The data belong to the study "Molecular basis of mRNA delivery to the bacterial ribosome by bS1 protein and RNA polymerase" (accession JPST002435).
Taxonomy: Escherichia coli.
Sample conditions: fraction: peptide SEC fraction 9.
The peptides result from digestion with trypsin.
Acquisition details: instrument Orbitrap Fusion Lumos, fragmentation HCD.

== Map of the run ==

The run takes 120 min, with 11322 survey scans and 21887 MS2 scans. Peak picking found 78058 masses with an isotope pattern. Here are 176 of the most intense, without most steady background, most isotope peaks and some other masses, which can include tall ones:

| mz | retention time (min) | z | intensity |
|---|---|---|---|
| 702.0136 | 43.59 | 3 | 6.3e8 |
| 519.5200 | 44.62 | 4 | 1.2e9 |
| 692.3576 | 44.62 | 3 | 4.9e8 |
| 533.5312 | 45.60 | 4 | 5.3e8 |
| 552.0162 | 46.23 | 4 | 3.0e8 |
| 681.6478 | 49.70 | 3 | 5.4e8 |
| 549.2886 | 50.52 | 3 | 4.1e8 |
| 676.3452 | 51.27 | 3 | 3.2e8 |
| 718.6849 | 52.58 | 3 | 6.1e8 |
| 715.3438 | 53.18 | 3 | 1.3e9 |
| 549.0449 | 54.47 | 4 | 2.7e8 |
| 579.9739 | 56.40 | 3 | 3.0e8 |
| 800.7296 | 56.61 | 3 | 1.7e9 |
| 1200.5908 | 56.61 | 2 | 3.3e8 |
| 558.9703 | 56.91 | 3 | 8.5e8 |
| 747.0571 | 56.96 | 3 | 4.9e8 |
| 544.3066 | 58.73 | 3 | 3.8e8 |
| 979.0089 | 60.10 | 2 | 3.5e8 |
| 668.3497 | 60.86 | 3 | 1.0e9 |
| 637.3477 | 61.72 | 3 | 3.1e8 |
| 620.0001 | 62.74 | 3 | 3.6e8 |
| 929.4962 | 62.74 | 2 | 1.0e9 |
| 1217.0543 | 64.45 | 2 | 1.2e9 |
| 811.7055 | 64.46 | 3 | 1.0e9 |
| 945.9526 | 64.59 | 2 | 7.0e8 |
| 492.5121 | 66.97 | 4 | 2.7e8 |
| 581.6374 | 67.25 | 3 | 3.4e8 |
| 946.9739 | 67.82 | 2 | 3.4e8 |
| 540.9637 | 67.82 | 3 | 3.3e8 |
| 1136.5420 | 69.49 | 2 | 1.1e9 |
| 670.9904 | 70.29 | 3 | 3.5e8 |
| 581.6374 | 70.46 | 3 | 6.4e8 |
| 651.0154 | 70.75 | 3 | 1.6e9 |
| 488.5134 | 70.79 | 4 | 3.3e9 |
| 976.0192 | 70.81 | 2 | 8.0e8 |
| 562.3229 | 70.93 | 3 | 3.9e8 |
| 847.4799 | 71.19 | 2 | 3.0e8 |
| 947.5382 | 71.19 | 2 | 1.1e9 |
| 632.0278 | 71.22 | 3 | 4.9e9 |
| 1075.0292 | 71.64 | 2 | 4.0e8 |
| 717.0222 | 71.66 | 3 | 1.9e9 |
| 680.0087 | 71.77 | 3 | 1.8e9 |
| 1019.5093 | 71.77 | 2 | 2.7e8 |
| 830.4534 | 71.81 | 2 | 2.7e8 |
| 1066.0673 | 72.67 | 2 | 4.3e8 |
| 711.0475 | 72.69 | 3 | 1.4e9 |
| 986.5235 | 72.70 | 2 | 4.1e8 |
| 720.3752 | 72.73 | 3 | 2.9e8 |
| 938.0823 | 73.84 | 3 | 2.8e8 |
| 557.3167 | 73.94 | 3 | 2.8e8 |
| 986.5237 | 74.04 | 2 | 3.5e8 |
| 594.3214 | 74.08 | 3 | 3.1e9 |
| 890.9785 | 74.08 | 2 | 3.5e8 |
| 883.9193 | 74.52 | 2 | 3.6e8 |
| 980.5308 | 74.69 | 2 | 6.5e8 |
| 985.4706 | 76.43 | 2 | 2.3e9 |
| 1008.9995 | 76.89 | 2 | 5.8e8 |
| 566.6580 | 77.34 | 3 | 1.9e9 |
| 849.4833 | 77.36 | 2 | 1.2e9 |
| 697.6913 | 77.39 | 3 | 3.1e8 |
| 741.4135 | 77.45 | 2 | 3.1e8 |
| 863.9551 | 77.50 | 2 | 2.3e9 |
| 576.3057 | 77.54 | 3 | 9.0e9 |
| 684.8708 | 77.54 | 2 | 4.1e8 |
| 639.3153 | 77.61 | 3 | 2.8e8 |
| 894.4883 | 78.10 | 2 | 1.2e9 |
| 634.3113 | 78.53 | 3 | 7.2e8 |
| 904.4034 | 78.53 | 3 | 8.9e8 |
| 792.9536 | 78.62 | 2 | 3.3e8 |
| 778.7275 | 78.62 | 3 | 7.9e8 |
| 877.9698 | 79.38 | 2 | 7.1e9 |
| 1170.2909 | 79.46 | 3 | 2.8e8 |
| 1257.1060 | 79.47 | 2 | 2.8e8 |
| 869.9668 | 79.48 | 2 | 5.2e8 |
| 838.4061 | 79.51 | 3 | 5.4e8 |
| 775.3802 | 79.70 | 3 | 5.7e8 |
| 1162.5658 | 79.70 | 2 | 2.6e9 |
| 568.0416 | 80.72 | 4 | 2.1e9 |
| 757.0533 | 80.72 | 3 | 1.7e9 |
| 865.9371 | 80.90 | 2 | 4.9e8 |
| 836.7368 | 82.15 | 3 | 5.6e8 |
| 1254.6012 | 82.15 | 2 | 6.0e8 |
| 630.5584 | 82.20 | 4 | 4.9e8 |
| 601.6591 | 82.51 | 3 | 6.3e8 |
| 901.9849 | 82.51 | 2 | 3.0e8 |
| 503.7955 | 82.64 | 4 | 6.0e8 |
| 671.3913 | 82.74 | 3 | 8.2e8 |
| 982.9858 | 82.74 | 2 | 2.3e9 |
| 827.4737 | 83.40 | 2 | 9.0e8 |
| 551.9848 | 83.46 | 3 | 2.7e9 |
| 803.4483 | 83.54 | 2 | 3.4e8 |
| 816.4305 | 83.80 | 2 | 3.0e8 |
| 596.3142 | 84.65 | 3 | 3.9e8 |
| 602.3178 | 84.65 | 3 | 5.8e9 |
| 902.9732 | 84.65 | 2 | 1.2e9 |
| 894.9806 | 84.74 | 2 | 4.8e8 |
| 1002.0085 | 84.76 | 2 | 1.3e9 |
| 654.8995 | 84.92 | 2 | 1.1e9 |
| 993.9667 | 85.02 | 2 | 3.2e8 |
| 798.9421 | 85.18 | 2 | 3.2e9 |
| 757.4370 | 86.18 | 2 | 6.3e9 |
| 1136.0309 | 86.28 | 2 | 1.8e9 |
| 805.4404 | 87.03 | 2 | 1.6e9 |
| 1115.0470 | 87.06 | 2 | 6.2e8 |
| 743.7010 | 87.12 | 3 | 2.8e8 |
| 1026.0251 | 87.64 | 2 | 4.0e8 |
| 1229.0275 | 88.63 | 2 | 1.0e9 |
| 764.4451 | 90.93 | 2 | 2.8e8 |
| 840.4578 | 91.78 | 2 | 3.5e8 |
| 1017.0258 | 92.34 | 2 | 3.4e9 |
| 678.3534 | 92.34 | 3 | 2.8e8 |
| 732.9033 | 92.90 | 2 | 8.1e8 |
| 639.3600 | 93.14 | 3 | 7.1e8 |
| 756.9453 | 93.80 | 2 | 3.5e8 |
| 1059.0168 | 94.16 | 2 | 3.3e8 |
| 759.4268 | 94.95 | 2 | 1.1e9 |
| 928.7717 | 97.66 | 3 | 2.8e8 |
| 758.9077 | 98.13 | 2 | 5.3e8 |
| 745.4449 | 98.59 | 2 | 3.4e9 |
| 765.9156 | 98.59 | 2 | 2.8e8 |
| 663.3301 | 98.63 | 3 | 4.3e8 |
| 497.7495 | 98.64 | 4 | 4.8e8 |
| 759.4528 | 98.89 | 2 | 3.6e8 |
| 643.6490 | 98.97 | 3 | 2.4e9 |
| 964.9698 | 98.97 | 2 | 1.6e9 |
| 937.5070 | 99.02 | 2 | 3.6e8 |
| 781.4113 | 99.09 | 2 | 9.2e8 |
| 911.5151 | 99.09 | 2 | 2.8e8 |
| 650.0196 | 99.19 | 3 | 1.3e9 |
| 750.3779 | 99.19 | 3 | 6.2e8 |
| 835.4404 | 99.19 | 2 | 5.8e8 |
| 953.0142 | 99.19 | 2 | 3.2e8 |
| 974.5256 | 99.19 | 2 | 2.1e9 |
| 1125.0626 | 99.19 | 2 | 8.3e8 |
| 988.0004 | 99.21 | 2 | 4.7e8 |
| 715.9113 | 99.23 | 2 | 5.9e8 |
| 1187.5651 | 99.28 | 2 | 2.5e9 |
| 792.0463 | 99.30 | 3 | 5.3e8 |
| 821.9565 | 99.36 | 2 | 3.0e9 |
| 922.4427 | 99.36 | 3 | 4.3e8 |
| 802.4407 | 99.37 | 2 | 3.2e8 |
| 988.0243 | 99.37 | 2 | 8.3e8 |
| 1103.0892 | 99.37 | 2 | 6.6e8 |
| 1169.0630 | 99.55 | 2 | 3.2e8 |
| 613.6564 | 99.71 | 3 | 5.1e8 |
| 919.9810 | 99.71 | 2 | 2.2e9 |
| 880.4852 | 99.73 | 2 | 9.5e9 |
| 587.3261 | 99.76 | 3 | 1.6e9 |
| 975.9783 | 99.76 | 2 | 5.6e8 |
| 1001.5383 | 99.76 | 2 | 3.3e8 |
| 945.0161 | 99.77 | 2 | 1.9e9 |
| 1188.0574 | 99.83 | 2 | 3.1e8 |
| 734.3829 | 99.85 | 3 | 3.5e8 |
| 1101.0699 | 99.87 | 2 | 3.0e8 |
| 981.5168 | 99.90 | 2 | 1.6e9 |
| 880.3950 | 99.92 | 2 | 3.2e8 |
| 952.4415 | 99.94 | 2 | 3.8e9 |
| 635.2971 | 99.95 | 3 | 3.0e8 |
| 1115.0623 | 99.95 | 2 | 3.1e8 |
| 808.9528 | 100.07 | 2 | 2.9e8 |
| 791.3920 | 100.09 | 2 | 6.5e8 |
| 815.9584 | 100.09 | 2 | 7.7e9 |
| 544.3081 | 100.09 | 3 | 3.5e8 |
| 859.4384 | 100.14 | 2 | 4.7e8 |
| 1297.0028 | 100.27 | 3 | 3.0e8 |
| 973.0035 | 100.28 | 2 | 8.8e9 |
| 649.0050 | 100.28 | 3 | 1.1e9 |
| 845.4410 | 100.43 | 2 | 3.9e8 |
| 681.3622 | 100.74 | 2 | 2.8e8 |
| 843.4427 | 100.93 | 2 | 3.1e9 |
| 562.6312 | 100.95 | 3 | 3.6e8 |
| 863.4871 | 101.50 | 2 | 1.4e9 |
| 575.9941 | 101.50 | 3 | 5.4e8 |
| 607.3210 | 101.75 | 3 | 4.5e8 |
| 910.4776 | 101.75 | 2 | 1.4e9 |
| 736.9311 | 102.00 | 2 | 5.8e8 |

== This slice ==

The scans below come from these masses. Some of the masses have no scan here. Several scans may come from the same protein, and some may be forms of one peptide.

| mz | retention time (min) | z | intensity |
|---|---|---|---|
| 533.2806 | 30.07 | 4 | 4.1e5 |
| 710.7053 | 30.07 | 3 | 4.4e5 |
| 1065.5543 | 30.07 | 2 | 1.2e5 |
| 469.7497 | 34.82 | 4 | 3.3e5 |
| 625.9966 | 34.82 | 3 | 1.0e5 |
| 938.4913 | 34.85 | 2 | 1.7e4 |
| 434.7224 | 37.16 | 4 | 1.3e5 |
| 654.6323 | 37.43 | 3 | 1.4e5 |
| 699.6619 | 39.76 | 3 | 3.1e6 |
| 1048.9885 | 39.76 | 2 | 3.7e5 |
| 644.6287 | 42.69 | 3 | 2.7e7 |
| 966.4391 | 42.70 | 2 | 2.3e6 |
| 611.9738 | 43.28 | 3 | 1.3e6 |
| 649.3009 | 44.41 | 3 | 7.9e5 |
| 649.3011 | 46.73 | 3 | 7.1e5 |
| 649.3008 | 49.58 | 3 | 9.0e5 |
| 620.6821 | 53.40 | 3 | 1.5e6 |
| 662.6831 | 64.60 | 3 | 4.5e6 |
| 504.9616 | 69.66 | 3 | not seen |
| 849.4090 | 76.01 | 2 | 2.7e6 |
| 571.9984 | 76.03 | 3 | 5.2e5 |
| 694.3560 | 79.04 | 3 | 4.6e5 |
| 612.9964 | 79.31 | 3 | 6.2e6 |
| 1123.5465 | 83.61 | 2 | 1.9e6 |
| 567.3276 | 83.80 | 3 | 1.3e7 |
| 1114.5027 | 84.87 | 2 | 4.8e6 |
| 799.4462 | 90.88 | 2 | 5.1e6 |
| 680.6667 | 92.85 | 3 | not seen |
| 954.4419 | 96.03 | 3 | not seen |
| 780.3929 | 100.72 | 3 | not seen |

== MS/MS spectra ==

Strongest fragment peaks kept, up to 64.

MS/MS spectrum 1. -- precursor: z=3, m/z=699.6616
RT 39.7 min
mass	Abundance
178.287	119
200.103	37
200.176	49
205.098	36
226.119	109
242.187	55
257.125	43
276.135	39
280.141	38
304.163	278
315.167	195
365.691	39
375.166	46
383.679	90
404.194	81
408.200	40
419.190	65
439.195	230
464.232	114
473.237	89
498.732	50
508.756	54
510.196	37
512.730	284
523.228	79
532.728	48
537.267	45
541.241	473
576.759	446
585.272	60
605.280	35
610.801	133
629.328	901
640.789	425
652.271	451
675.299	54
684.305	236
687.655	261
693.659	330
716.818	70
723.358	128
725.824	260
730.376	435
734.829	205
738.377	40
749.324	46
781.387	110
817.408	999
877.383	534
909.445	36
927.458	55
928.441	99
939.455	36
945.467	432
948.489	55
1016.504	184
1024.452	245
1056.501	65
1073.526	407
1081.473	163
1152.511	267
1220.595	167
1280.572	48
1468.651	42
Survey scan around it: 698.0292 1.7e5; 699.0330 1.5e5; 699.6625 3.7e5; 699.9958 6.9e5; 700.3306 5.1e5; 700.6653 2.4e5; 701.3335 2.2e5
Best hit: AAHQDEPQFGAQSTPLDER
Confidence: confident
Fragment annotation: {"200.103": "AQ internal", "205.098": "FG internal", "226.119": "PQ internal", "257.125": "GAQ internal", "276.135": "QF internal", "280.141": "b_3", "304.163": "y_2", "315.167": "y_5++", "365.691": "y_6++", "375.166": "b_7++", "404.194": "QFGA internal", "408.200": "b_4", "419.190": "y_3", "439.195": "b_8++", "464.232": "y_8-H2O++", "473.237": "y_8++", "508.756": "y_9++", "510.196": "HQDE internal", "512.730": "b_9++", "523.228": "b_5", "532.728": "b_10-NH3++", "537.267": "y_10++", "541.241": "b_10++", "576.759": "b_11++", "610.801": "y_11++", "629.328": "y_5", "640.789": "b_12++", "652.271": "b_6", "675.299": "b_13-H2O++", "684.305": "b_13++", "693.659": "precursor-H2O+++", "723.358": "y_13++", "725.824": "b_14-H2O++", "730.376": "y_6", "734.829": "b_14++", "749.324": "b_7", "817.408": "y_7", "877.383": "b_8", "927.458": "y_8-H2O", "928.441": "y_8-NH3", "945.467": "y_8", "1016.504": "y_9", "1024.452": "b_9", "1056.501": "y_10-NH3", "1073.526": "y_10", "1081.473": "b_10", "1152.511": "b_11", "1220.595": "y_11", "1280.572": "b_12", "1468.651": "b_14"}

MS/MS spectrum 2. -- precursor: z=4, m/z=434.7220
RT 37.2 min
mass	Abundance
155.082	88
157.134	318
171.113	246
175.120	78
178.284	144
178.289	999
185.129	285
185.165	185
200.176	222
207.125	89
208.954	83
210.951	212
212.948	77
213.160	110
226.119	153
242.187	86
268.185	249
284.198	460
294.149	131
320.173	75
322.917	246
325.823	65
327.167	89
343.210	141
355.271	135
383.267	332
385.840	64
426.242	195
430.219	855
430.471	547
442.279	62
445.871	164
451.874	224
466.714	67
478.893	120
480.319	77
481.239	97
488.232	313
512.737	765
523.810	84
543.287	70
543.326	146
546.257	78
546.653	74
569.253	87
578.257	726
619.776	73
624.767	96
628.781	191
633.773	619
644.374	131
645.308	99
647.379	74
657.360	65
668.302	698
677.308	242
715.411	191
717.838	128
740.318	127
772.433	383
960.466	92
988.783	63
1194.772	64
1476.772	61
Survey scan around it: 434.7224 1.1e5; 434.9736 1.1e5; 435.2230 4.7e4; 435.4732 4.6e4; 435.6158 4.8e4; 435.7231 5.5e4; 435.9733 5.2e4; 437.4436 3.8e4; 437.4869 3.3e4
Best hit: VALVPTMGNLHDGHM(+15.99)K
Confidence: confident
Fragment annotation: {"157.134": "AL-CO internal", "171.113": "b_2", "185.129": "AL internal", "185.165": "LV-CO internal", "213.160": "LV internal", "284.198": "b_3", "294.149": "y_2", "355.271": "a_4", "383.267": "b_4", "385.840": "y_10+++", "430.219": "precursor-H2O++++", "430.471": "precursor-NH3++++", "451.874": "y_12+++", "480.319": "b_5", "488.232": "y_4", "512.737": "y_9++", "546.257": "y_10-CH4SO++", "569.253": "y_10-H2O++", "578.257": "y_10++", "619.776": "y_11-H2O++", "628.781": "y_11++", "645.308": "y_12-CH4SO++", "668.302": "y_12-H2O++", "677.308": "y_12++", "717.838": "y_13-H2O++", "740.318": "y_6", "960.466": "y_9-CH4SO"}

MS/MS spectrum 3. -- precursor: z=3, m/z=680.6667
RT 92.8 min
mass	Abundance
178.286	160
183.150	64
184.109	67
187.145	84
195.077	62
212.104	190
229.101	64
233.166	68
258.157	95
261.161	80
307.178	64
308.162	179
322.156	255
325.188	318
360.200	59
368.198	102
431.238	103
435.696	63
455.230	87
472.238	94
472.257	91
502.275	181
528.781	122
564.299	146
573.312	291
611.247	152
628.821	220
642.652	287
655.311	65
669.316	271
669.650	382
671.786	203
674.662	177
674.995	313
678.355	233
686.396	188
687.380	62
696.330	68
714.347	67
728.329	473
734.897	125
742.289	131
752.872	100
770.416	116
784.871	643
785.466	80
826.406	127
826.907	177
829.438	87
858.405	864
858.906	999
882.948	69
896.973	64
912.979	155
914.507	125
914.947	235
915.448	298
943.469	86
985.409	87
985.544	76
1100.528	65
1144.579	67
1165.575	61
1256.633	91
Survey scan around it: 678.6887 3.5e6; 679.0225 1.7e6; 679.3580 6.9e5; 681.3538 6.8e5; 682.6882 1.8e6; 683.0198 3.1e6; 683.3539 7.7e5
Best hit: NPLFLLDEIDKMSSDM(+15.99)R
Confidence: confident
Fragment annotation: {"184.109": "a_2", "195.077": "b_2-NH3", "212.104": "b_2", "233.166": "LF-CO internal", "258.157": "y_2-CH4SO", "261.161": "LF internal", "307.178": "b_3-H2O", "308.162": "b_3-NH3", "322.156": "y_2", "325.188": "b_3", "435.696": "y_7++", "455.230": "b_4-NH3", "472.257": "b_4", "611.247": "y_5", "642.652": "y_16+++", "671.786": "y_11++", "674.662": "precursor-H2O+++", "674.995": "precursor-NH3+++", "696.330": "y_12-CH4SO++", "728.329": "y_12++", "742.289": "y_6", "752.872": "y_13-CH4SO++", "784.871": "y_13++", "826.406": "y_14-CH4SO++", "826.907": "y_14-CH4SO++ isotope", "858.405": "y_14++", "858.906": "y_14++ isotope", "882.948": "y_15-CH4SO++", "914.947": "y_15++", "915.448": "y_15++ isotope", "985.409": "y_8"}

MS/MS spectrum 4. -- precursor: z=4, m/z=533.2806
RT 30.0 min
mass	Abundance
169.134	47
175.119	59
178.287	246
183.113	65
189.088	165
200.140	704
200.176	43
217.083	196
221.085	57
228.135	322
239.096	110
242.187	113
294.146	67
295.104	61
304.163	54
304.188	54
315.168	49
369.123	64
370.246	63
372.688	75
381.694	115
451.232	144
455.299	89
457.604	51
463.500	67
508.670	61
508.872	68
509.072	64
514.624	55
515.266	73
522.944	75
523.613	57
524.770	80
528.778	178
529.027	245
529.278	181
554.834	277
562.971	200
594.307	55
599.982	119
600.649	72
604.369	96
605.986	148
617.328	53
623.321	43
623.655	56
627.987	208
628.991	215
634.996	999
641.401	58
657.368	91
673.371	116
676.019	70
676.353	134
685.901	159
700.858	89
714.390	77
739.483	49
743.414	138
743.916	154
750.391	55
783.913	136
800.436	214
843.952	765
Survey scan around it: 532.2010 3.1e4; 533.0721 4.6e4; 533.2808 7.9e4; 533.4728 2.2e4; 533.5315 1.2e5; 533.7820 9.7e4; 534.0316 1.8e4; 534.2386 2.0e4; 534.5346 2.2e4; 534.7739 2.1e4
Best hit: NLSESNDYVPRPASRPVTK
Confidence: probable
Fragment annotation: {"189.088": "SE-CO internal", "200.140": "a_2", "217.083": "SE internal", "228.135": "b_2", "315.168": "b_3", "457.604": "y_12+++", "528.778": "precursor-H2O++++", "529.027": "precursor-NH3++++", "529.278": "precursor-NH3++++ isotope", "554.834": "y_10++", "562.971": "y_15+++", "604.369": "y_11++", "605.986": "y_16+++", "634.996": "y_17+++", "685.901": "y_12++", "743.414": "y_13++", "743.916": "y_13++ isotope", "800.436": "y_14++", "843.952": "y_15++"}

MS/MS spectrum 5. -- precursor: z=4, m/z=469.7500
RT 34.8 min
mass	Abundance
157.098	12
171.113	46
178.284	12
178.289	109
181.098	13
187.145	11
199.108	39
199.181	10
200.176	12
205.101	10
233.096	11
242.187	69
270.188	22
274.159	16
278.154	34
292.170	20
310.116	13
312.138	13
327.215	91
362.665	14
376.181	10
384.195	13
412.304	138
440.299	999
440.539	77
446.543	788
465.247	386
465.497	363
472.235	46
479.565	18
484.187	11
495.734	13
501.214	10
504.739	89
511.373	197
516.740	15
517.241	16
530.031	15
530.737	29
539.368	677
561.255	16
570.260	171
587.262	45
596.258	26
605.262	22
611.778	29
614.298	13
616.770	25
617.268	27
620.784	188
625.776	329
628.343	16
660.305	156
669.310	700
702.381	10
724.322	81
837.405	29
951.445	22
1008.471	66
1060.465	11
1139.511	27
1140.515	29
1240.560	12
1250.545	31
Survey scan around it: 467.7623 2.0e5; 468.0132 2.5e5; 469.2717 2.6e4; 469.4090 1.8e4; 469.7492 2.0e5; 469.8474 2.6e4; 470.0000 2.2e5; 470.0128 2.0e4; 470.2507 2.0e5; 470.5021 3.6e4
Best hit: RVALVPTMGNLHDGHMK
Confidence: confident
Fragment annotation: {"171.113": "VA internal", "181.098": "PT-H2O internal", "199.108": "PT internal", "205.101": "TM-CO internal", "233.096": "TM internal", "270.188": "b_5++", "278.154": "y_2", "310.116": "HDG internal", "327.215": "b_3", "362.665": "y_6++", "412.304": "a_4", "440.299": "b_4", "446.543": "y_12+++", "465.247": "precursor-H2O++++", "465.497": "precursor-NH3++++", "472.235": "y_4", "479.565": "y_13+++", "495.734": "y_9-H2O++", "501.214": "PTMGN internal", "504.739": "y_9++", "511.373": "a_5", "539.368": "b_5", "561.255": "y_10-H2O++", "570.260": "y_10++", "587.262": "y_5", "611.778": "y_11-H2O++", "614.298": "PTMGNL internal", "620.784": "y_11++", "660.305": "y_12-H2O++", "669.310": "y_12++", "724.322": "y_6", "837.405": "y_7", "951.445": "y_8", "1008.471": "y_9", "1139.511": "y_10", "1140.515": "y_10 isotope", "1240.560": "y_11"}

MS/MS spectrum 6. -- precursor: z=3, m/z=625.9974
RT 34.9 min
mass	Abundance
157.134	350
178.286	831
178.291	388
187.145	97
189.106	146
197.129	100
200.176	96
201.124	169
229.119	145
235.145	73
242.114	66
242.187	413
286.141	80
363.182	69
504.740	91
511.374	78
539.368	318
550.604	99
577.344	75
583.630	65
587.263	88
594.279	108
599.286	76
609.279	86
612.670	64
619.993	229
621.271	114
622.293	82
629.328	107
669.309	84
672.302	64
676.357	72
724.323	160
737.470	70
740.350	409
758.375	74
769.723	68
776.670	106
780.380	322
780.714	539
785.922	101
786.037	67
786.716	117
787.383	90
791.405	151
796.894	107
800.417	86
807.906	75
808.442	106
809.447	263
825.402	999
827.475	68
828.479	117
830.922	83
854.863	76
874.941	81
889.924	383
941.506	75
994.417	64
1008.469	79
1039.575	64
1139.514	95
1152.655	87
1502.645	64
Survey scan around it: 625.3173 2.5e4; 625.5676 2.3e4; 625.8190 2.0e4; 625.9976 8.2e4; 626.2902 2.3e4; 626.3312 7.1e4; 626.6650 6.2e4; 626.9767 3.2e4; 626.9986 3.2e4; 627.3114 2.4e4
Same neutral mass as scan 5, in a different charge state and at about the same time. Recurring here: scan 5's b_5, y_5, y_6, y_9, y_9++, y_10 and y_12++.
Best hit: RVALVPTMGNLHDGHMK
Confidence: probable
Fragment annotation: {"504.740": "y_9++", "511.374": "a_5", "539.368": "b_5", "587.263": "y_5", "619.993": "precursor-H2O+++", "669.309": "y_12++", "724.323": "y_6", "737.470": "b_7", "791.405": "b_15-NH3++", "1008.469": "y_9", "1039.575": "b_10", "1139.514": "y_10", "1152.655": "b_11"}

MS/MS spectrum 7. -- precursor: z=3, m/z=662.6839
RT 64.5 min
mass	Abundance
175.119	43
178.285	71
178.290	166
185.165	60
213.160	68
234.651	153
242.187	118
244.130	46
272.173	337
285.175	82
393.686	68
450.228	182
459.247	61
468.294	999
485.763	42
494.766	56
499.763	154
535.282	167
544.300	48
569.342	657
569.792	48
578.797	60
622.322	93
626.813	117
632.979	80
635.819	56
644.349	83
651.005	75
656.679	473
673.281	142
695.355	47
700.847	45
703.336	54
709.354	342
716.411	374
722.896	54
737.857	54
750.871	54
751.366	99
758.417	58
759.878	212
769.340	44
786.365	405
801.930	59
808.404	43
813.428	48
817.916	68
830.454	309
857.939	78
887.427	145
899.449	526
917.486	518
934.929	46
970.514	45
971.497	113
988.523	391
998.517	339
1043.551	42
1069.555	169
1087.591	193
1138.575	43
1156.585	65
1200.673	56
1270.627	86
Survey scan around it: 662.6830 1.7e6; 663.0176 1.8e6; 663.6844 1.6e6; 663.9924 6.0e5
Best hit: DKEGNEIIVASNFTPVPR
Confidence: confident
Fragment annotation: {"175.119": "y_1", "185.165": "IV-CO internal", "213.160": "IV internal", "234.651": "y_4++", "244.130": "b_2", "272.173": "y_2", "285.175": "y_5++", "393.686": "b_7++", "450.228": "b_8++", "459.247": "y_8++", "468.294": "y_4", "485.763": "y_9-H2O++", "494.766": "y_9++", "499.763": "b_9++", "535.282": "b_10++", "544.300": "y_10++", "569.342": "y_5", "569.792": "b_11-H2O++", "578.797": "b_11++", "626.813": "b_12-H2O++", "635.819": "b_12++", "656.679": "precursor-H2O+++", "673.281": "b_6", "700.847": "b_13-NH3++", "709.354": "b_13++", "716.411": "y_6", "750.871": "b_14-H2O++", "751.366": "b_14-NH3++", "759.878": "b_14++", "769.340": "b_7-NH3", "786.365": "b_7", "808.404": "b_15++", "813.428": "y_7-NH3", "830.454": "y_7", "857.939": "b_16++", "899.449": "b_8", "917.486": "y_8", "970.514": "y_9-H2O", "971.497": "y_9-NH3", "988.523": "y_9", "998.517": "b_9", "1069.555": "b_10", "1087.591": "y_10", "1138.575": "b_11-H2O", "1156.585": "b_11", "1200.673": "y_11", "1270.627": "b_12"}

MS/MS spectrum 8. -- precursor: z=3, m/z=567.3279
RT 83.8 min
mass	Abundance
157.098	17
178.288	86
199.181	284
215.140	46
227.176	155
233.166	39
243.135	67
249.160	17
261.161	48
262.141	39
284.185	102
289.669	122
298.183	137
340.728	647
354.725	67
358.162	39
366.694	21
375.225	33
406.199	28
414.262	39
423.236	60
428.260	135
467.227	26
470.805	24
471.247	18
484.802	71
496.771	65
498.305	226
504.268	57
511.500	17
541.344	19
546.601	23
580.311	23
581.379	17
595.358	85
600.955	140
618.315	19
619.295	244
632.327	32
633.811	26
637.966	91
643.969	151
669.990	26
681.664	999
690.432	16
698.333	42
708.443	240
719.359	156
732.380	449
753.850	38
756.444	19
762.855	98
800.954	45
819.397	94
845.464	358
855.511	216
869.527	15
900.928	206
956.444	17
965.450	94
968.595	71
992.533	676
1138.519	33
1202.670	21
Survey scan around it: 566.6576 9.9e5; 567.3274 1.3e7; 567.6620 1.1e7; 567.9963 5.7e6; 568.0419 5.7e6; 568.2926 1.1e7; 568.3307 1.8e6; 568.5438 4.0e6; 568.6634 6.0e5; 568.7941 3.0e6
Best hit: VGVKNPLFLLDEIDK
Confidence: confident
Fragment annotation: {"157.098": "b_2", "199.181": "LL-CO internal", "215.140": "EI-CO internal", "227.176": "LL internal", "233.166": "LF-CO internal", "243.135": "EI internal", "261.161": "LF internal", "262.141": "y_2", "289.669": "b_6-NH3++", "298.183": "b_6++", "354.725": "b_7++", "358.162": "LDE internal", "366.694": "y_6++", "375.225": "y_3", "423.236": "y_7++", "428.260": "b_8++", "471.247": "LLDE internal", "484.802": "b_9++", "496.771": "y_8++", "498.305": "b_5", "504.268": "y_4", "541.344": "b_10++", "595.358": "b_6", "619.295": "y_5", "690.432": "b_7-H2O", "708.443": "b_7", "732.380": "y_6", "800.954": "y_14++", "845.464": "y_7", "855.511": "b_8", "968.595": "b_9", "992.533": "y_8", "1202.670": "y_10"}

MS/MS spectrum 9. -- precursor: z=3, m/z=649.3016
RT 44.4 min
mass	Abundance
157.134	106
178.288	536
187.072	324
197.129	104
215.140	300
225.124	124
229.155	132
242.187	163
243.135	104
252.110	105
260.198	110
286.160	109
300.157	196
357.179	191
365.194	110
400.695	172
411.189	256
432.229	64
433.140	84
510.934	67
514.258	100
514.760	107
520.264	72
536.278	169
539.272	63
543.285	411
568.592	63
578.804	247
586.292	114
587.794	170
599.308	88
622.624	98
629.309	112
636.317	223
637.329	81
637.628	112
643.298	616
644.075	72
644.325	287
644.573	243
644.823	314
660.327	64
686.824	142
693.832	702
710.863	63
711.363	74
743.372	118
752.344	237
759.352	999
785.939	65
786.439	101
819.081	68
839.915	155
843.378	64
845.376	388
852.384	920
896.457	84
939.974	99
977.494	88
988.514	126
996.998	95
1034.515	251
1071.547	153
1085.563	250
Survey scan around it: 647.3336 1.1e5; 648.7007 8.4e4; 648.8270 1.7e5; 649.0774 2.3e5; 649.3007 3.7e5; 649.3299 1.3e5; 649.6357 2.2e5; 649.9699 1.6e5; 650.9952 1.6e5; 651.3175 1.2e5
Best hit: ELGEMDDAPDENE(+14.02)ALKR
Confidence: unlikely
Other contenders: ELGEMDDAPDE(+14.02)NEALKR - unlikely; ELGEMDDAPD(+14.02)ENEALKR - unlikely; ELGEMDDAPDENEALK(+14.02)R - unlikely
The site of the modification is ambiguous.
Fragment annotation, taking the likeliest candidate: {"187.072": "GE internal", "215.140": "a_2", "225.124": "b_2-H2O", "242.187": "LK internal", "243.135": "b_2", "300.157": "b_3", "411.189": "b_4-H2O", "433.140": "GEMD internal", "543.285": "y_9++", "568.592": "y_15+++", "578.804": "y_10++", "636.317": "y_11++", "643.298": "precursor-H2O+++", "693.832": "y_12++", "759.352": "y_13++", "843.378": "y_15-H2O++", "852.384": "y_15++", "988.514": "y_8", "1085.563": "y_9"}

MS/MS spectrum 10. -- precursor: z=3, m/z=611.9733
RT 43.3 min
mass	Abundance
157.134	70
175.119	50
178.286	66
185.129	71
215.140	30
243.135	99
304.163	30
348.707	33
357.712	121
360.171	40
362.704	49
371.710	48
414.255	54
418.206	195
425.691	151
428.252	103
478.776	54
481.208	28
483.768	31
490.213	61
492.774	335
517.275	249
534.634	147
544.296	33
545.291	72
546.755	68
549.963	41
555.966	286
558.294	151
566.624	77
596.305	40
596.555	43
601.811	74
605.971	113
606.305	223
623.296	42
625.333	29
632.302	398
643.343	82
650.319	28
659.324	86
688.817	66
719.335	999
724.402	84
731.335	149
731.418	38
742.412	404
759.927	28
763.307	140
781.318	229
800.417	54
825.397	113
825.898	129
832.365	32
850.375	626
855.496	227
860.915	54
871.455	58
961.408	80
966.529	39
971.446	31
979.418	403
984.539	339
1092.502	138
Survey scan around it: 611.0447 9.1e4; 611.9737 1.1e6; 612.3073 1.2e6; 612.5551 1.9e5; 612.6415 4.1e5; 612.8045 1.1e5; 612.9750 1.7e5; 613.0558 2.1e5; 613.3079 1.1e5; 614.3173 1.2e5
Best hit: LADKQSVLEMSDVNER
Confidence: confident
Fragment annotation: {"157.134": "a_2", "175.119": "y_1", "185.129": "b_2", "215.140": "LE-CO internal", "243.135": "LE internal", "304.163": "y_2", "360.171": "y_6++", "362.704": "b_7-H2O++", "371.710": "b_7++", "418.206": "y_3", "425.691": "y_7++", "428.252": "b_4", "481.208": "y_8-H2O++", "483.768": "b_9-H2O++", "490.213": "y_8++", "492.774": "b_9++", "517.275": "y_4", "546.755": "y_9++", "558.294": "b_10++", "601.811": "b_11++", "605.971": "precursor-H2O+++", "606.305": "precursor-H2O+++ isotope", "625.333": "b_6-H2O", "632.302": "y_5", "643.343": "b_6", "650.319": "b_12-H2O++", "659.324": "b_12++", "719.335": "y_6", "724.402": "b_7-H2O", "742.412": "b_7", "825.397": "y_14++", "825.898": "y_14++ isotope", "832.365": "y_7-H2O", "850.375": "y_7", "855.496": "b_8", "860.915": "y_15++", "961.408": "y_8-H2O", "966.529": "b_9-H2O", "979.418": "y_8", "984.539": "b_9", "1092.502": "y_9"}

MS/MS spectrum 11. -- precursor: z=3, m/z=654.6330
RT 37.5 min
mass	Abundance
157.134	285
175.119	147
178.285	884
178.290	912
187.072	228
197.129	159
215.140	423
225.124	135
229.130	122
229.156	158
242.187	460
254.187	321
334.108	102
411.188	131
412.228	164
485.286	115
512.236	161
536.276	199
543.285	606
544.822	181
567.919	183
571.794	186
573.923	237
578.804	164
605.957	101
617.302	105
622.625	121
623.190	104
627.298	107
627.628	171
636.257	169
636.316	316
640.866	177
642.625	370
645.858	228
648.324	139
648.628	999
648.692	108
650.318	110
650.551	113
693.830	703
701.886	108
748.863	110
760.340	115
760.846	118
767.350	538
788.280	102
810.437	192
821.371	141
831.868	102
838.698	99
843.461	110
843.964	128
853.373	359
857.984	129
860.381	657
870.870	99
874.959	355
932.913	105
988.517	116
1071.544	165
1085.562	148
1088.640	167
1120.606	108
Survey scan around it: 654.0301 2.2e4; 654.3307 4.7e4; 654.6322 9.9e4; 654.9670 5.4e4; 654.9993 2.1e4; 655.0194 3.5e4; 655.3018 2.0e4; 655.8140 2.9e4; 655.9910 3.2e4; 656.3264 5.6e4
Best hit: ELGEM(+15.99)DDAPDENE(+14.02)ALKR
Confidence: unlikely
Other contenders: ELGEM(+15.99)DDAPDE(+14.02)NEALKR - unlikely; ELGEM(+15.99)DDAPD(+14.02)ENEALKR - unlikely; ELGEM(+15.99)DDAPDENEALK(+14.02)R - unlikely
The site of the modification is ambiguous.
Fragment annotation, taking the likeliest candidate: {"175.119": "y_1", "215.140": "a_2", "225.124": "b_2-H2O", "334.108": "GEM(+15.99) internal", "411.188": "b_4-H2O", "512.236": "b_5-CH4SO", "543.285": "y_9++", "573.923": "y_15+++", "578.804": "y_10++", "636.316": "y_11++", "648.628": "precursor-H2O+++", "693.830": "y_12++", "767.350": "y_13++", "788.280": "b_7-H2O", "831.868": "y_14++", "860.381": "y_15++", "988.517": "y_8", "1085.562": "y_9"}

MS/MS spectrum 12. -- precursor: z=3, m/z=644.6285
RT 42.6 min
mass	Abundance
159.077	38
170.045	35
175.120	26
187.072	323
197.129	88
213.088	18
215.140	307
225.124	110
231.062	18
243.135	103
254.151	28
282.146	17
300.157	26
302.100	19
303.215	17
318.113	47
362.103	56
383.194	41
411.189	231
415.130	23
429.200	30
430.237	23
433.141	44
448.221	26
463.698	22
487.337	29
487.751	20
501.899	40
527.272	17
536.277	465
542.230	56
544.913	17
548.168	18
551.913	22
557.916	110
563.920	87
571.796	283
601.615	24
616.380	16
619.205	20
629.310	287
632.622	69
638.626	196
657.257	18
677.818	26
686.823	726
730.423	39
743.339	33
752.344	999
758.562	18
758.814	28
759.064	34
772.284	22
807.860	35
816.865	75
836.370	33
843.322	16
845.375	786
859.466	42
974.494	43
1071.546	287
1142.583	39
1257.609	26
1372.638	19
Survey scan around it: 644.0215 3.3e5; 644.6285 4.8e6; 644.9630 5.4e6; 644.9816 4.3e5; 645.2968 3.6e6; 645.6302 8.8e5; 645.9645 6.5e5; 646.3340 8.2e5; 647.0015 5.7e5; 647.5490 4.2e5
Best hit: ELGEMDDAPDENEALKR
Confidence: confident
Fragment annotation: {"159.077": "GE-CO internal", "175.120": "y_1", "187.072": "GE internal", "213.088": "PD internal", "215.140": "a_2", "225.124": "b_2-H2O", "231.062": "DD internal", "243.135": "b_2", "282.146": "b_3-H2O", "300.157": "b_3", "302.100": "DDA internal", "303.215": "y_2", "318.113": "GEM internal", "362.103": "MDD internal", "411.189": "b_4-H2O", "429.200": "b_4", "430.237": "y_7++", "433.141": "GEMD internal", "487.337": "y_4", "487.751": "y_8++", "527.272": "y_9-H2O++", "536.277": "y_9++", "542.230": "b_5-H2O", "544.913": "y_14+++", "563.920": "y_15+++", "571.796": "y_10++", "601.615": "y_16+++", "616.380": "y_5", "629.310": "y_11++", "638.626": "precursor-H2O+++", "657.257": "b_6-H2O", "677.818": "y_12-H2O++", "686.823": "y_12++", "730.423": "y_6", "743.339": "y_13-H2O++", "752.344": "y_13++", "772.284": "b_7-H2O", "807.860": "y_14-H2O++", "816.865": "y_14++", "836.370": "y_15-H2O++", "843.322": "b_8-H2O", "845.375": "y_15++", "859.466": "y_7", "974.494": "y_8", "1071.546": "y_9", "1142.583": "y_10", "1257.609": "y_11", "1372.638": "y_12"}

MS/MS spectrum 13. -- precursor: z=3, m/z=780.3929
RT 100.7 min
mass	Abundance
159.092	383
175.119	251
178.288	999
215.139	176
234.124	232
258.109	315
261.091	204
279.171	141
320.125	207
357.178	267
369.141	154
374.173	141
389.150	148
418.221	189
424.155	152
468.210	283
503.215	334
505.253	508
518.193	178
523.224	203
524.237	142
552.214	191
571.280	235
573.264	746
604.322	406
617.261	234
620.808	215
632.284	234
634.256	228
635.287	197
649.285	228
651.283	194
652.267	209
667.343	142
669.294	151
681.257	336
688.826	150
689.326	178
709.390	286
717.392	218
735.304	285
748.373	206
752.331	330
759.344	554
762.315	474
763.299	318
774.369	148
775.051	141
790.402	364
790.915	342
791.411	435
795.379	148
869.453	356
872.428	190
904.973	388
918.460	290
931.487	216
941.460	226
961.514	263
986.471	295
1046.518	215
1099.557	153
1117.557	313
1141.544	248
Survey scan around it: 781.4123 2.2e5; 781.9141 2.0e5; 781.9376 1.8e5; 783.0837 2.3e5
Best hit: LIDQGDDAIAEVLNLWPDADR
Confidence: probable
Fragment annotation: {"159.092": "W immonium", "175.119": "y_1", "573.264": "y_5", "759.344": "y_6", "872.428": "y_7", "941.460": "b_9", "986.471": "y_8", "1099.557": "y_9", "1141.544": "b_11"}

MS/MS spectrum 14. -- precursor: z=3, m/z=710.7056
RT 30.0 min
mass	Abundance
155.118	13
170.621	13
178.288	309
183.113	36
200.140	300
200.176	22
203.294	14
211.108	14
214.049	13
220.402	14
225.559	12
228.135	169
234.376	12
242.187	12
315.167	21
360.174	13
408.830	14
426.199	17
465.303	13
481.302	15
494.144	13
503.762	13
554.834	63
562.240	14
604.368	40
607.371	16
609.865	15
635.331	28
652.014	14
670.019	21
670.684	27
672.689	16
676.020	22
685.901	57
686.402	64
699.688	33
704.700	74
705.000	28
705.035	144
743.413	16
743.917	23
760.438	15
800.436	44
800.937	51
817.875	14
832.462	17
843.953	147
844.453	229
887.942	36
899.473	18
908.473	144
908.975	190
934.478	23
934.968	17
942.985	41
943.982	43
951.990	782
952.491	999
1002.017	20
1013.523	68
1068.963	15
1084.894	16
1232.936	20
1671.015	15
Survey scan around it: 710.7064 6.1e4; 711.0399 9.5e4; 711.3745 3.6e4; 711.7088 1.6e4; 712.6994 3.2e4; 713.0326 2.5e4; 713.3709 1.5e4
The same neutral mass as scan 4, at another charge and at about the same time. Recurring here: that scan's b_2, b_3, y_10++, y_11++, y_12++, y_13++, y_14++ and y_15++.
Best hit: NLSESNDYVPRPASRPVTK
Confidence: probable
Fragment annotation: {"200.140": "a_2", "211.108": "b_2-NH3", "228.135": "b_2", "315.167": "b_3", "426.199": "b_4-H2O", "554.834": "y_10++", "604.368": "y_11++", "672.689": "y_18+++", "685.901": "y_12++", "686.402": "y_12++ isotope", "704.700": "precursor-H2O+++", "705.035": "precursor-NH3+++", "743.413": "y_13++", "743.917": "y_13++ isotope", "800.436": "y_14++", "800.937": "y_14++ isotope", "843.953": "y_15++", "844.453": "y_15++ isotope", "899.473": "y_16-H2O++", "908.473": "y_16++", "908.975": "y_16++ isotope", "942.985": "y_17-H2O++", "951.990": "y_17++", "952.491": "y_17++ isotope"}

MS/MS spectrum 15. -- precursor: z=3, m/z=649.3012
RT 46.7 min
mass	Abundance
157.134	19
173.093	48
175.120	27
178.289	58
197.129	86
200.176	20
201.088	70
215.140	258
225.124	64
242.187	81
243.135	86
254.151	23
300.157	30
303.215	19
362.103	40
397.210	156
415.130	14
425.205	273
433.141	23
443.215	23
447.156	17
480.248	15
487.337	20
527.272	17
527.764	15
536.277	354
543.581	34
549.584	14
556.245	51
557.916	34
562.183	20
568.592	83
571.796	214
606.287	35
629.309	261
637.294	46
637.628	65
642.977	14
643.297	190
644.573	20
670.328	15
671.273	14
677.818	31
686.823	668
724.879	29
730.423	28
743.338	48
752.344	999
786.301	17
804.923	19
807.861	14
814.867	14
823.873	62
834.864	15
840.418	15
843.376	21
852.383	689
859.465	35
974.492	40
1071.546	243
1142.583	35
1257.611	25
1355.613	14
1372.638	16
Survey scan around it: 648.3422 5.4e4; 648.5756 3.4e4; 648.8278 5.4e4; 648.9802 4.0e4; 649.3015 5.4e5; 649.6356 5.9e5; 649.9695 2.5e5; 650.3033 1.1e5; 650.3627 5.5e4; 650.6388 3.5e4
Against scan 12, the neutral mass is about 14.02 Da heavier. Recurring here: that scan's y_9++, y_10, y_10++, y_11, y_11++, y_12, y_12++ and y_13++. Moved by the same mass, divided by the ion's charge: scan 12's b_4 to 443.215, y_14++ to 823.873, y_14+++ to 549.584, y_15++ to 852.383, y_15+++ to 568.592.
Best hit: ELGE(+14.02)MDDAPDENEALKR
Confidence: probable
Fragment annotation: {"173.093": "GE(+14.02)-CO internal", "175.120": "y_1", "201.088": "GE(+14.02) internal", "215.140": "a_2", "225.124": "b_2-H2O", "242.187": "LK internal", "243.135": "b_2", "300.157": "b_3", "303.215": "y_2", "362.103": "MDD internal", "425.205": "b_4-H2O", "433.141": "MDDA internal", "443.215": "b_4", "447.156": "GE(+14.02)MD internal", "487.337": "y_4", "527.272": "y_9-H2O++", "527.764": "y_9-NH3++", "536.277": "y_9++", "549.584": "y_14+++", "556.245": "b_5-H2O", "568.592": "y_15+++", "571.796": "y_10++", "606.287": "y_16+++", "629.309": "y_11++", "643.297": "precursor-H2O+++", "671.273": "b_6-H2O", "677.818": "y_12-H2O++", "686.823": "y_12++", "730.423": "y_6", "743.338": "y_13-H2O++", "752.344": "y_13++", "786.301": "b_7-H2O", "814.867": "y_14-H2O++", "823.873": "y_14++", "843.376": "y_15-H2O++", "852.383": "y_15++", "859.465": "y_7", "974.492": "y_8", "1071.546": "y_9", "1142.583": "y_10", "1257.611": "y_11", "1355.613": "y_12-NH3", "1372.638": "y_12"}

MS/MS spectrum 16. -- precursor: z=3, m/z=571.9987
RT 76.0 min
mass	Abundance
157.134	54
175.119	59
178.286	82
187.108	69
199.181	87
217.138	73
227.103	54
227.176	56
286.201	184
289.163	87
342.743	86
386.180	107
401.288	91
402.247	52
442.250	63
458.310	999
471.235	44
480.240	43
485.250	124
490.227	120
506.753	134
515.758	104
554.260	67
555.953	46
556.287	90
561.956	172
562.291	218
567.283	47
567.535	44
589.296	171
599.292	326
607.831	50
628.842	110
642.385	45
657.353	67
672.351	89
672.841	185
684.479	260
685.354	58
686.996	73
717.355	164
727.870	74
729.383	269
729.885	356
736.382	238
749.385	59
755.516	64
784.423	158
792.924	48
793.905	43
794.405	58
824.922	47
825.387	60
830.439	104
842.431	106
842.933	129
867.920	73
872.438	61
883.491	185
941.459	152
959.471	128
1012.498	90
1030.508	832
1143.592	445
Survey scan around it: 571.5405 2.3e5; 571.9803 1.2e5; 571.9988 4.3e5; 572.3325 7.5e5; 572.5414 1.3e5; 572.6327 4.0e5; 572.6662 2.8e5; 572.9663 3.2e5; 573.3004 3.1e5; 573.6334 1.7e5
Best hit: KGE(+14.02)LTVDDSAIIGIIR
Confidence: likely
Other contenders: K(+14.02)GELTVDDSAIIGIIR - unlikely
The site of the modification is ambiguous.
Fragment annotation, taking the likeliest candidate: {"175.119": "y_1", "199.181": "II-CO internal", "227.176": "II internal", "286.201": "y_5++", "342.743": "y_6++", "401.288": "y_3", "458.310": "y_4", "471.235": "b_9-H2O++", "480.240": "b_9++", "506.753": "b_10-H2O++", "515.758": "b_10++", "628.842": "b_12++", "642.385": "b_6", "657.353": "b_13++", "684.479": "y_6", "755.516": "y_7", "872.438": "b_8", "941.459": "b_9-H2O", "959.471": "b_9", "1012.498": "b_10-H2O", "1030.508": "b_10", "1143.592": "b_11"}

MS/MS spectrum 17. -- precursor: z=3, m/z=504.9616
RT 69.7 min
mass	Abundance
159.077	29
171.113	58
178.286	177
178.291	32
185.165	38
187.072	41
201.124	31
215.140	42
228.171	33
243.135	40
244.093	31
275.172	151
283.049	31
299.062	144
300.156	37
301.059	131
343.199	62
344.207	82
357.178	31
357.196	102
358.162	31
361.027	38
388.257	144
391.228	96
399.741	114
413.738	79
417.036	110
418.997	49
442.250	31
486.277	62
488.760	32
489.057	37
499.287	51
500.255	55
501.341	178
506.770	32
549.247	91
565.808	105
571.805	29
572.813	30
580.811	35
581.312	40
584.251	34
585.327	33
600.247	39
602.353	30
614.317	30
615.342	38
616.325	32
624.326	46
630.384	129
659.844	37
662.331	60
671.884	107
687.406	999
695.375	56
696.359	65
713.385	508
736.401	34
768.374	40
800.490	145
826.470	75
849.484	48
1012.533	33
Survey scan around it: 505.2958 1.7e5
Best hit: VKIEDQIGEILGAK
Confidence: confident
Fragment annotation: {"159.077": "GE-CO internal", "171.113": "IG internal", "187.072": "GE internal", "201.124": "y_2-NH3", "215.140": "IE-CO internal", "228.171": "b_2", "243.135": "IE internal", "244.093": "DQ internal", "275.172": "y_3", "300.156": "IGE internal", "344.207": "y_7++", "357.178": "DQI internal", "357.196": "b_6++", "358.162": "IED internal", "388.257": "y_4", "413.738": "b_7++", "442.250": "b_8++", "499.287": "precursor-NH3+++", "501.341": "y_5", "506.770": "b_9++", "585.327": "b_5", "630.384": "y_6", "687.406": "y_7", "695.375": "b_6-H2O", "696.359": "b_6-NH3", "713.385": "b_6", "800.490": "y_8", "826.470": "b_7", "1012.533": "b_9"}

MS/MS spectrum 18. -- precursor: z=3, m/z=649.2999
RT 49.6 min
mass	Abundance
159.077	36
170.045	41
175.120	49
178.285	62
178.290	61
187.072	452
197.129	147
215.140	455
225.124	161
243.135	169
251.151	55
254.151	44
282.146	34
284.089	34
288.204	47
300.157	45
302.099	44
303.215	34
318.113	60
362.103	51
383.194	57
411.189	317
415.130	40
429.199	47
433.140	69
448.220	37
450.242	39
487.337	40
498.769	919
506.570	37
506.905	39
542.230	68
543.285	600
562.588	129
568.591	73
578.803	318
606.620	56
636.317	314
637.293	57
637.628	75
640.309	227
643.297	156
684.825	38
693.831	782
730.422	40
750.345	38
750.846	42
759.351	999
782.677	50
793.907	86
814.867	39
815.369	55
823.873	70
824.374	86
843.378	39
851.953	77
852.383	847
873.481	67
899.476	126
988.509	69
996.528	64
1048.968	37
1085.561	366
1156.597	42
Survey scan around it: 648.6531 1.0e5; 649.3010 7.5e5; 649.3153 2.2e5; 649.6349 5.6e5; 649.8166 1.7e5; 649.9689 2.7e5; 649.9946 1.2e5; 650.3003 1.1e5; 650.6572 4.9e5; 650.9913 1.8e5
The same precursor as scan 15, but 3 min later. A modification may sit on another residue here, which would move the fragments between the two sites. Recurring here: scan 15's b_3, y_1, y_2, y_4, y_6, y_14++, y_15++ and y_15+++.
Best hit: ELGEMDDAPDE(+14.02)NEALKR
Confidence: probable
Other contenders: ELGEMDDAPDENE(+14.02)ALKR - unlikely
The site of the modification is ambiguous.
Fragment annotation, taking the likeliest candidate: {"159.077": "GE-CO internal", "175.120": "y_1", "187.072": "GE internal", "215.140": "a_2", "225.124": "b_2-H2O", "243.135": "b_2", "282.146": "b_3-H2O", "300.157": "b_3", "302.099": "DDA internal", "303.215": "y_2", "318.113": "GEM internal", "362.103": "MDD internal", "411.189": "b_4-H2O", "429.199": "b_4", "433.140": "GEMD internal", "487.337": "y_4", "542.230": "b_5-H2O", "543.285": "y_9++", "568.591": "y_15+++", "578.803": "y_10++", "636.317": "y_11++", "643.297": "precursor-H2O+++", "684.825": "y_12-H2O++", "693.831": "y_12++", "730.422": "y_6", "750.345": "y_13-H2O++", "750.846": "y_13-H2O++ isotope", "759.351": "y_13++", "814.867": "y_14-H2O++", "815.369": "y_14-H2O++ isotope", "823.873": "y_14++", "824.374": "y_14++ isotope", "843.378": "y_15-H2O++", "852.383": "y_15++", "873.481": "y_7", "988.509": "y_8", "1085.561": "y_9", "1156.597": "y_10"}

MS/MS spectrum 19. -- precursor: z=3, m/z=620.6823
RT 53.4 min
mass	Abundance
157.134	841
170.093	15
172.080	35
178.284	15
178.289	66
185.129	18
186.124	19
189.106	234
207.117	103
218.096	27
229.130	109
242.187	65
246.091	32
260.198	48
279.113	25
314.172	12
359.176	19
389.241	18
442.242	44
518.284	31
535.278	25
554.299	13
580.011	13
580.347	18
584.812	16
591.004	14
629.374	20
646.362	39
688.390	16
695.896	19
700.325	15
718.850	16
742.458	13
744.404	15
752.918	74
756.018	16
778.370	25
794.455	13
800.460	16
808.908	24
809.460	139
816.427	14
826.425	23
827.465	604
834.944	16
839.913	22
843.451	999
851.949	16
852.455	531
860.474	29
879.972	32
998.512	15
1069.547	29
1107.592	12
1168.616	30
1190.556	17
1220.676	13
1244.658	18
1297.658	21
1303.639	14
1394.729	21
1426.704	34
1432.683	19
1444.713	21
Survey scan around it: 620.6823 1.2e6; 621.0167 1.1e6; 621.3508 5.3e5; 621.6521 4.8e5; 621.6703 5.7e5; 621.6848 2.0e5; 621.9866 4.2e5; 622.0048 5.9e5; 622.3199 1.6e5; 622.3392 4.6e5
Best hit: unknown

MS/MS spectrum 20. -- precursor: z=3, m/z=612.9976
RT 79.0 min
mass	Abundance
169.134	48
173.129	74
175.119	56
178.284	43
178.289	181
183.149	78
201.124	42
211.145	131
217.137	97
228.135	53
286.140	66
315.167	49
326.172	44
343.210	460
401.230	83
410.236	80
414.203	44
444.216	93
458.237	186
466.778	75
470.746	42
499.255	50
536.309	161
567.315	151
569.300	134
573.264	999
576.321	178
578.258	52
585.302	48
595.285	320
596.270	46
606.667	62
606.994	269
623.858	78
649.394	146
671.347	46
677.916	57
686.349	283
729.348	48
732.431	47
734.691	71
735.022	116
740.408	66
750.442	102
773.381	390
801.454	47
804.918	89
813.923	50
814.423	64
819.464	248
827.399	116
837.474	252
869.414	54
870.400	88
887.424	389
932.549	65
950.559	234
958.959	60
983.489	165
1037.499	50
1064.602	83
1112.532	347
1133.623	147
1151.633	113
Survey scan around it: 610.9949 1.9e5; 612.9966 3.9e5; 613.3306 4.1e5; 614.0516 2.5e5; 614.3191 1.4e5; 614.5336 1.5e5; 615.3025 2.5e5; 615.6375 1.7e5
Best hit: IPPEVLTSLNSIDDPAR
Confidence: confident
Fragment annotation: {"173.129": "SL-CO internal", "175.119": "y_1", "183.149": "a_2", "201.124": "SL internal", "211.145": "b_2", "228.135": "LN internal", "315.167": "SLN internal", "326.172": "PEV internal", "343.210": "y_3", "444.216": "y_8++", "458.237": "y_4", "536.309": "b_5", "573.264": "y_5", "606.994": "precursor-H2O+++", "649.394": "b_6", "686.349": "y_6", "732.431": "b_7-H2O", "750.442": "b_7", "773.381": "y_7", "804.918": "y_15-H2O++", "813.923": "y_15++", "814.423": "y_15++ isotope", "819.464": "b_8-H2O", "837.474": "b_8", "869.414": "y_8-H2O", "870.400": "y_8-NH3", "887.424": "y_8", "932.549": "b_9-H2O", "950.559": "b_9", "983.489": "y_9-NH3", "1064.602": "b_10", "1133.623": "b_11-H2O", "1151.633": "b_11"}

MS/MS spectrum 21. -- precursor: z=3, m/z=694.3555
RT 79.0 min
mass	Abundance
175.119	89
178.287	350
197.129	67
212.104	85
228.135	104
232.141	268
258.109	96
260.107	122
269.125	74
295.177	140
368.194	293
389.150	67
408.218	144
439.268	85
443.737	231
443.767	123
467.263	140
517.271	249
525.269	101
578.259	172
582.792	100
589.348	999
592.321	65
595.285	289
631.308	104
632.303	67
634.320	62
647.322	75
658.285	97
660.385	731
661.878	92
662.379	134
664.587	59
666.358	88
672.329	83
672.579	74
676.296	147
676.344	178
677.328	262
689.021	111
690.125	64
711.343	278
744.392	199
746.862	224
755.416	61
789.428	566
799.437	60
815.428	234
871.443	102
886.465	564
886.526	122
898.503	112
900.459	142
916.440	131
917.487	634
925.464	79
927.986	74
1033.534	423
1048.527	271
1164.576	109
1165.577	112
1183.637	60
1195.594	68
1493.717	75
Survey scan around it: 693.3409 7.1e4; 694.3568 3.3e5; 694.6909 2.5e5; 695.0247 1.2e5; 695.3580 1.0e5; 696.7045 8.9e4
Best hit: GTSKGEAIAAFMQEAPFIGR
Confidence: confident
Fragment annotation: {"175.119": "y_1", "232.141": "y_2", "258.109": "QE internal", "260.107": "MQ internal", "295.177": "y_5++", "389.150": "MQE internal", "408.218": "b_9++", "443.737": "b_10++", "517.271": "b_11++", "582.792": "b_12++", "589.348": "y_5", "631.308": "b_7", "660.385": "y_6", "711.343": "b_14++", "744.392": "b_8", "746.862": "b_15++", "789.428": "y_7", "815.428": "b_9", "886.465": "b_10", "900.459": "y_8-NH3", "917.487": "y_8", "925.464": "b_18++", "1033.534": "b_11", "1048.527": "y_9", "1164.576": "b_12", "1165.577": "b_12 isotope", "1195.594": "y_10"}

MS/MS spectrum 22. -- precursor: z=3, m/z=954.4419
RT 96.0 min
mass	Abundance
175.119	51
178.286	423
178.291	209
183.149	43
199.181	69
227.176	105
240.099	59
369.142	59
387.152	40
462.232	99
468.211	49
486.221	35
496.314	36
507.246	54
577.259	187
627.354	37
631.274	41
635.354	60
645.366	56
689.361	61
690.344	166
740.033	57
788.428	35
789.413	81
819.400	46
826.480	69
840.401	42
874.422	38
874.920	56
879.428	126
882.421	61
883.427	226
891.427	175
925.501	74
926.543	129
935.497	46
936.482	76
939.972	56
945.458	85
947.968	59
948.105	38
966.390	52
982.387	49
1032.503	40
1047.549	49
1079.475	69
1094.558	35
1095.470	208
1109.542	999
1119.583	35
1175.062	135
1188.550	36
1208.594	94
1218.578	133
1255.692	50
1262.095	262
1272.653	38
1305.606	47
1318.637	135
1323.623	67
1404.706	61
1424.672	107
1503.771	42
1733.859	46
Best hit: none found

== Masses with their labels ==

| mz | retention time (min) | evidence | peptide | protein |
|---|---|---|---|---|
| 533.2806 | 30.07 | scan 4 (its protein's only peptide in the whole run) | NLSESNDYVPRPASRPVTK | trmB (rests on one peptide) |
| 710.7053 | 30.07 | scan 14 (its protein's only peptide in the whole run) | NLSESNDYVPRPASRPVTK | trmB (rests on one peptide) |
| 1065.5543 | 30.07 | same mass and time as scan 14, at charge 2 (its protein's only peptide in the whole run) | NLSESNDYVPRPASRPVTK | trmB (rests on one peptide) |
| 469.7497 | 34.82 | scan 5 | RVALVPTMGNLHDGHMK | panC |
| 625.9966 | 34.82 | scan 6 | RVALVPTMGNLHDGHMK | panC |
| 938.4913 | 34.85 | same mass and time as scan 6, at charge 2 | RVALVPTMGNLHDGHMK | panC |
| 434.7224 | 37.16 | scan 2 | VALVPTMGNLHDGHM(+15.99)K | panC |
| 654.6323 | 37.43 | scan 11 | ELGEM(+15.99)DDAPDENE(+14.02)ALKR (site uncertain) | lon |
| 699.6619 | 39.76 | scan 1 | AAHQDEPQFGAQSTPLDER | yebE |
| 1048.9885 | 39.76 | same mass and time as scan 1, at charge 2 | AAHQDEPQFGAQSTPLDER | yebE |
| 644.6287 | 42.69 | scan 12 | ELGEMDDAPDENEALKR | lon |
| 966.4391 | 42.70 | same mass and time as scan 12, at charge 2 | ELGEMDDAPDENEALKR | lon |
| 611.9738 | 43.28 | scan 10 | LADKQSVLEMSDVNER | lon |
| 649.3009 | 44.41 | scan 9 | ELGEMDDAPDENE(+14.02)ALKR (site uncertain) | lon |
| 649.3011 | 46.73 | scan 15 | ELGE(+14.02)MDDAPDENEALKR | lon |
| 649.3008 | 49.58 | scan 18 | ELGEMDDAPDE(+14.02)NEALKR (site uncertain) | lon |
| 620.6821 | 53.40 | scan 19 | unlabelled | - |
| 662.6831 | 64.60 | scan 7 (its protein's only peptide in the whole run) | DKEGNEIIVASNFTPVPR | glgB (rests on one peptide) |
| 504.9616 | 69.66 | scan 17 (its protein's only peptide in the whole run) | VKIEDQIGEILGAK | eutC (rests on one peptide) |
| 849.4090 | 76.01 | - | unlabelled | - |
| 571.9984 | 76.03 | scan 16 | KGE(+14.02)LTVDDSAIIGIIR (site uncertain) | lon |
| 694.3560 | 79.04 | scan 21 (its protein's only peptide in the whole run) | GTSKGEAIAAFMQEAPFIGR | otsB (rests on one peptide) |
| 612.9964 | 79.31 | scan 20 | IPPEVLTSLNSIDDPAR | lon |
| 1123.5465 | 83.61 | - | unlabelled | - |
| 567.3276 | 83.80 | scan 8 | VGVKNPLFLLDEIDK | lon |
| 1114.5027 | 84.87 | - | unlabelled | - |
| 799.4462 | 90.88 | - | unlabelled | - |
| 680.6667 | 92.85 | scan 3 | NPLFLLDEIDKMSSDM(+15.99)R | lon |
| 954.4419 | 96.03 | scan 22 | unlabelled | - |
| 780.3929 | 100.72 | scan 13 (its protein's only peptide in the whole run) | LIDQGDDAIAEVLNLWPDADR | darP (rests on one peptide) |

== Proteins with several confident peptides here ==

- Scans 2, 5 and 6: 2 peptides of Pantothenate synthetase (panC, P31663). These scans cover residues 23-39 of its 283 residues.
- Scans 3, 8, 9, 10, 11, 12, 15, 16, 18 and 20: 6 peptides of Lon protease (lon, P0A9M0). These scans cover residues 148-164, 177-192, 240-256, 413-433 and 518-533 of its 784 residues.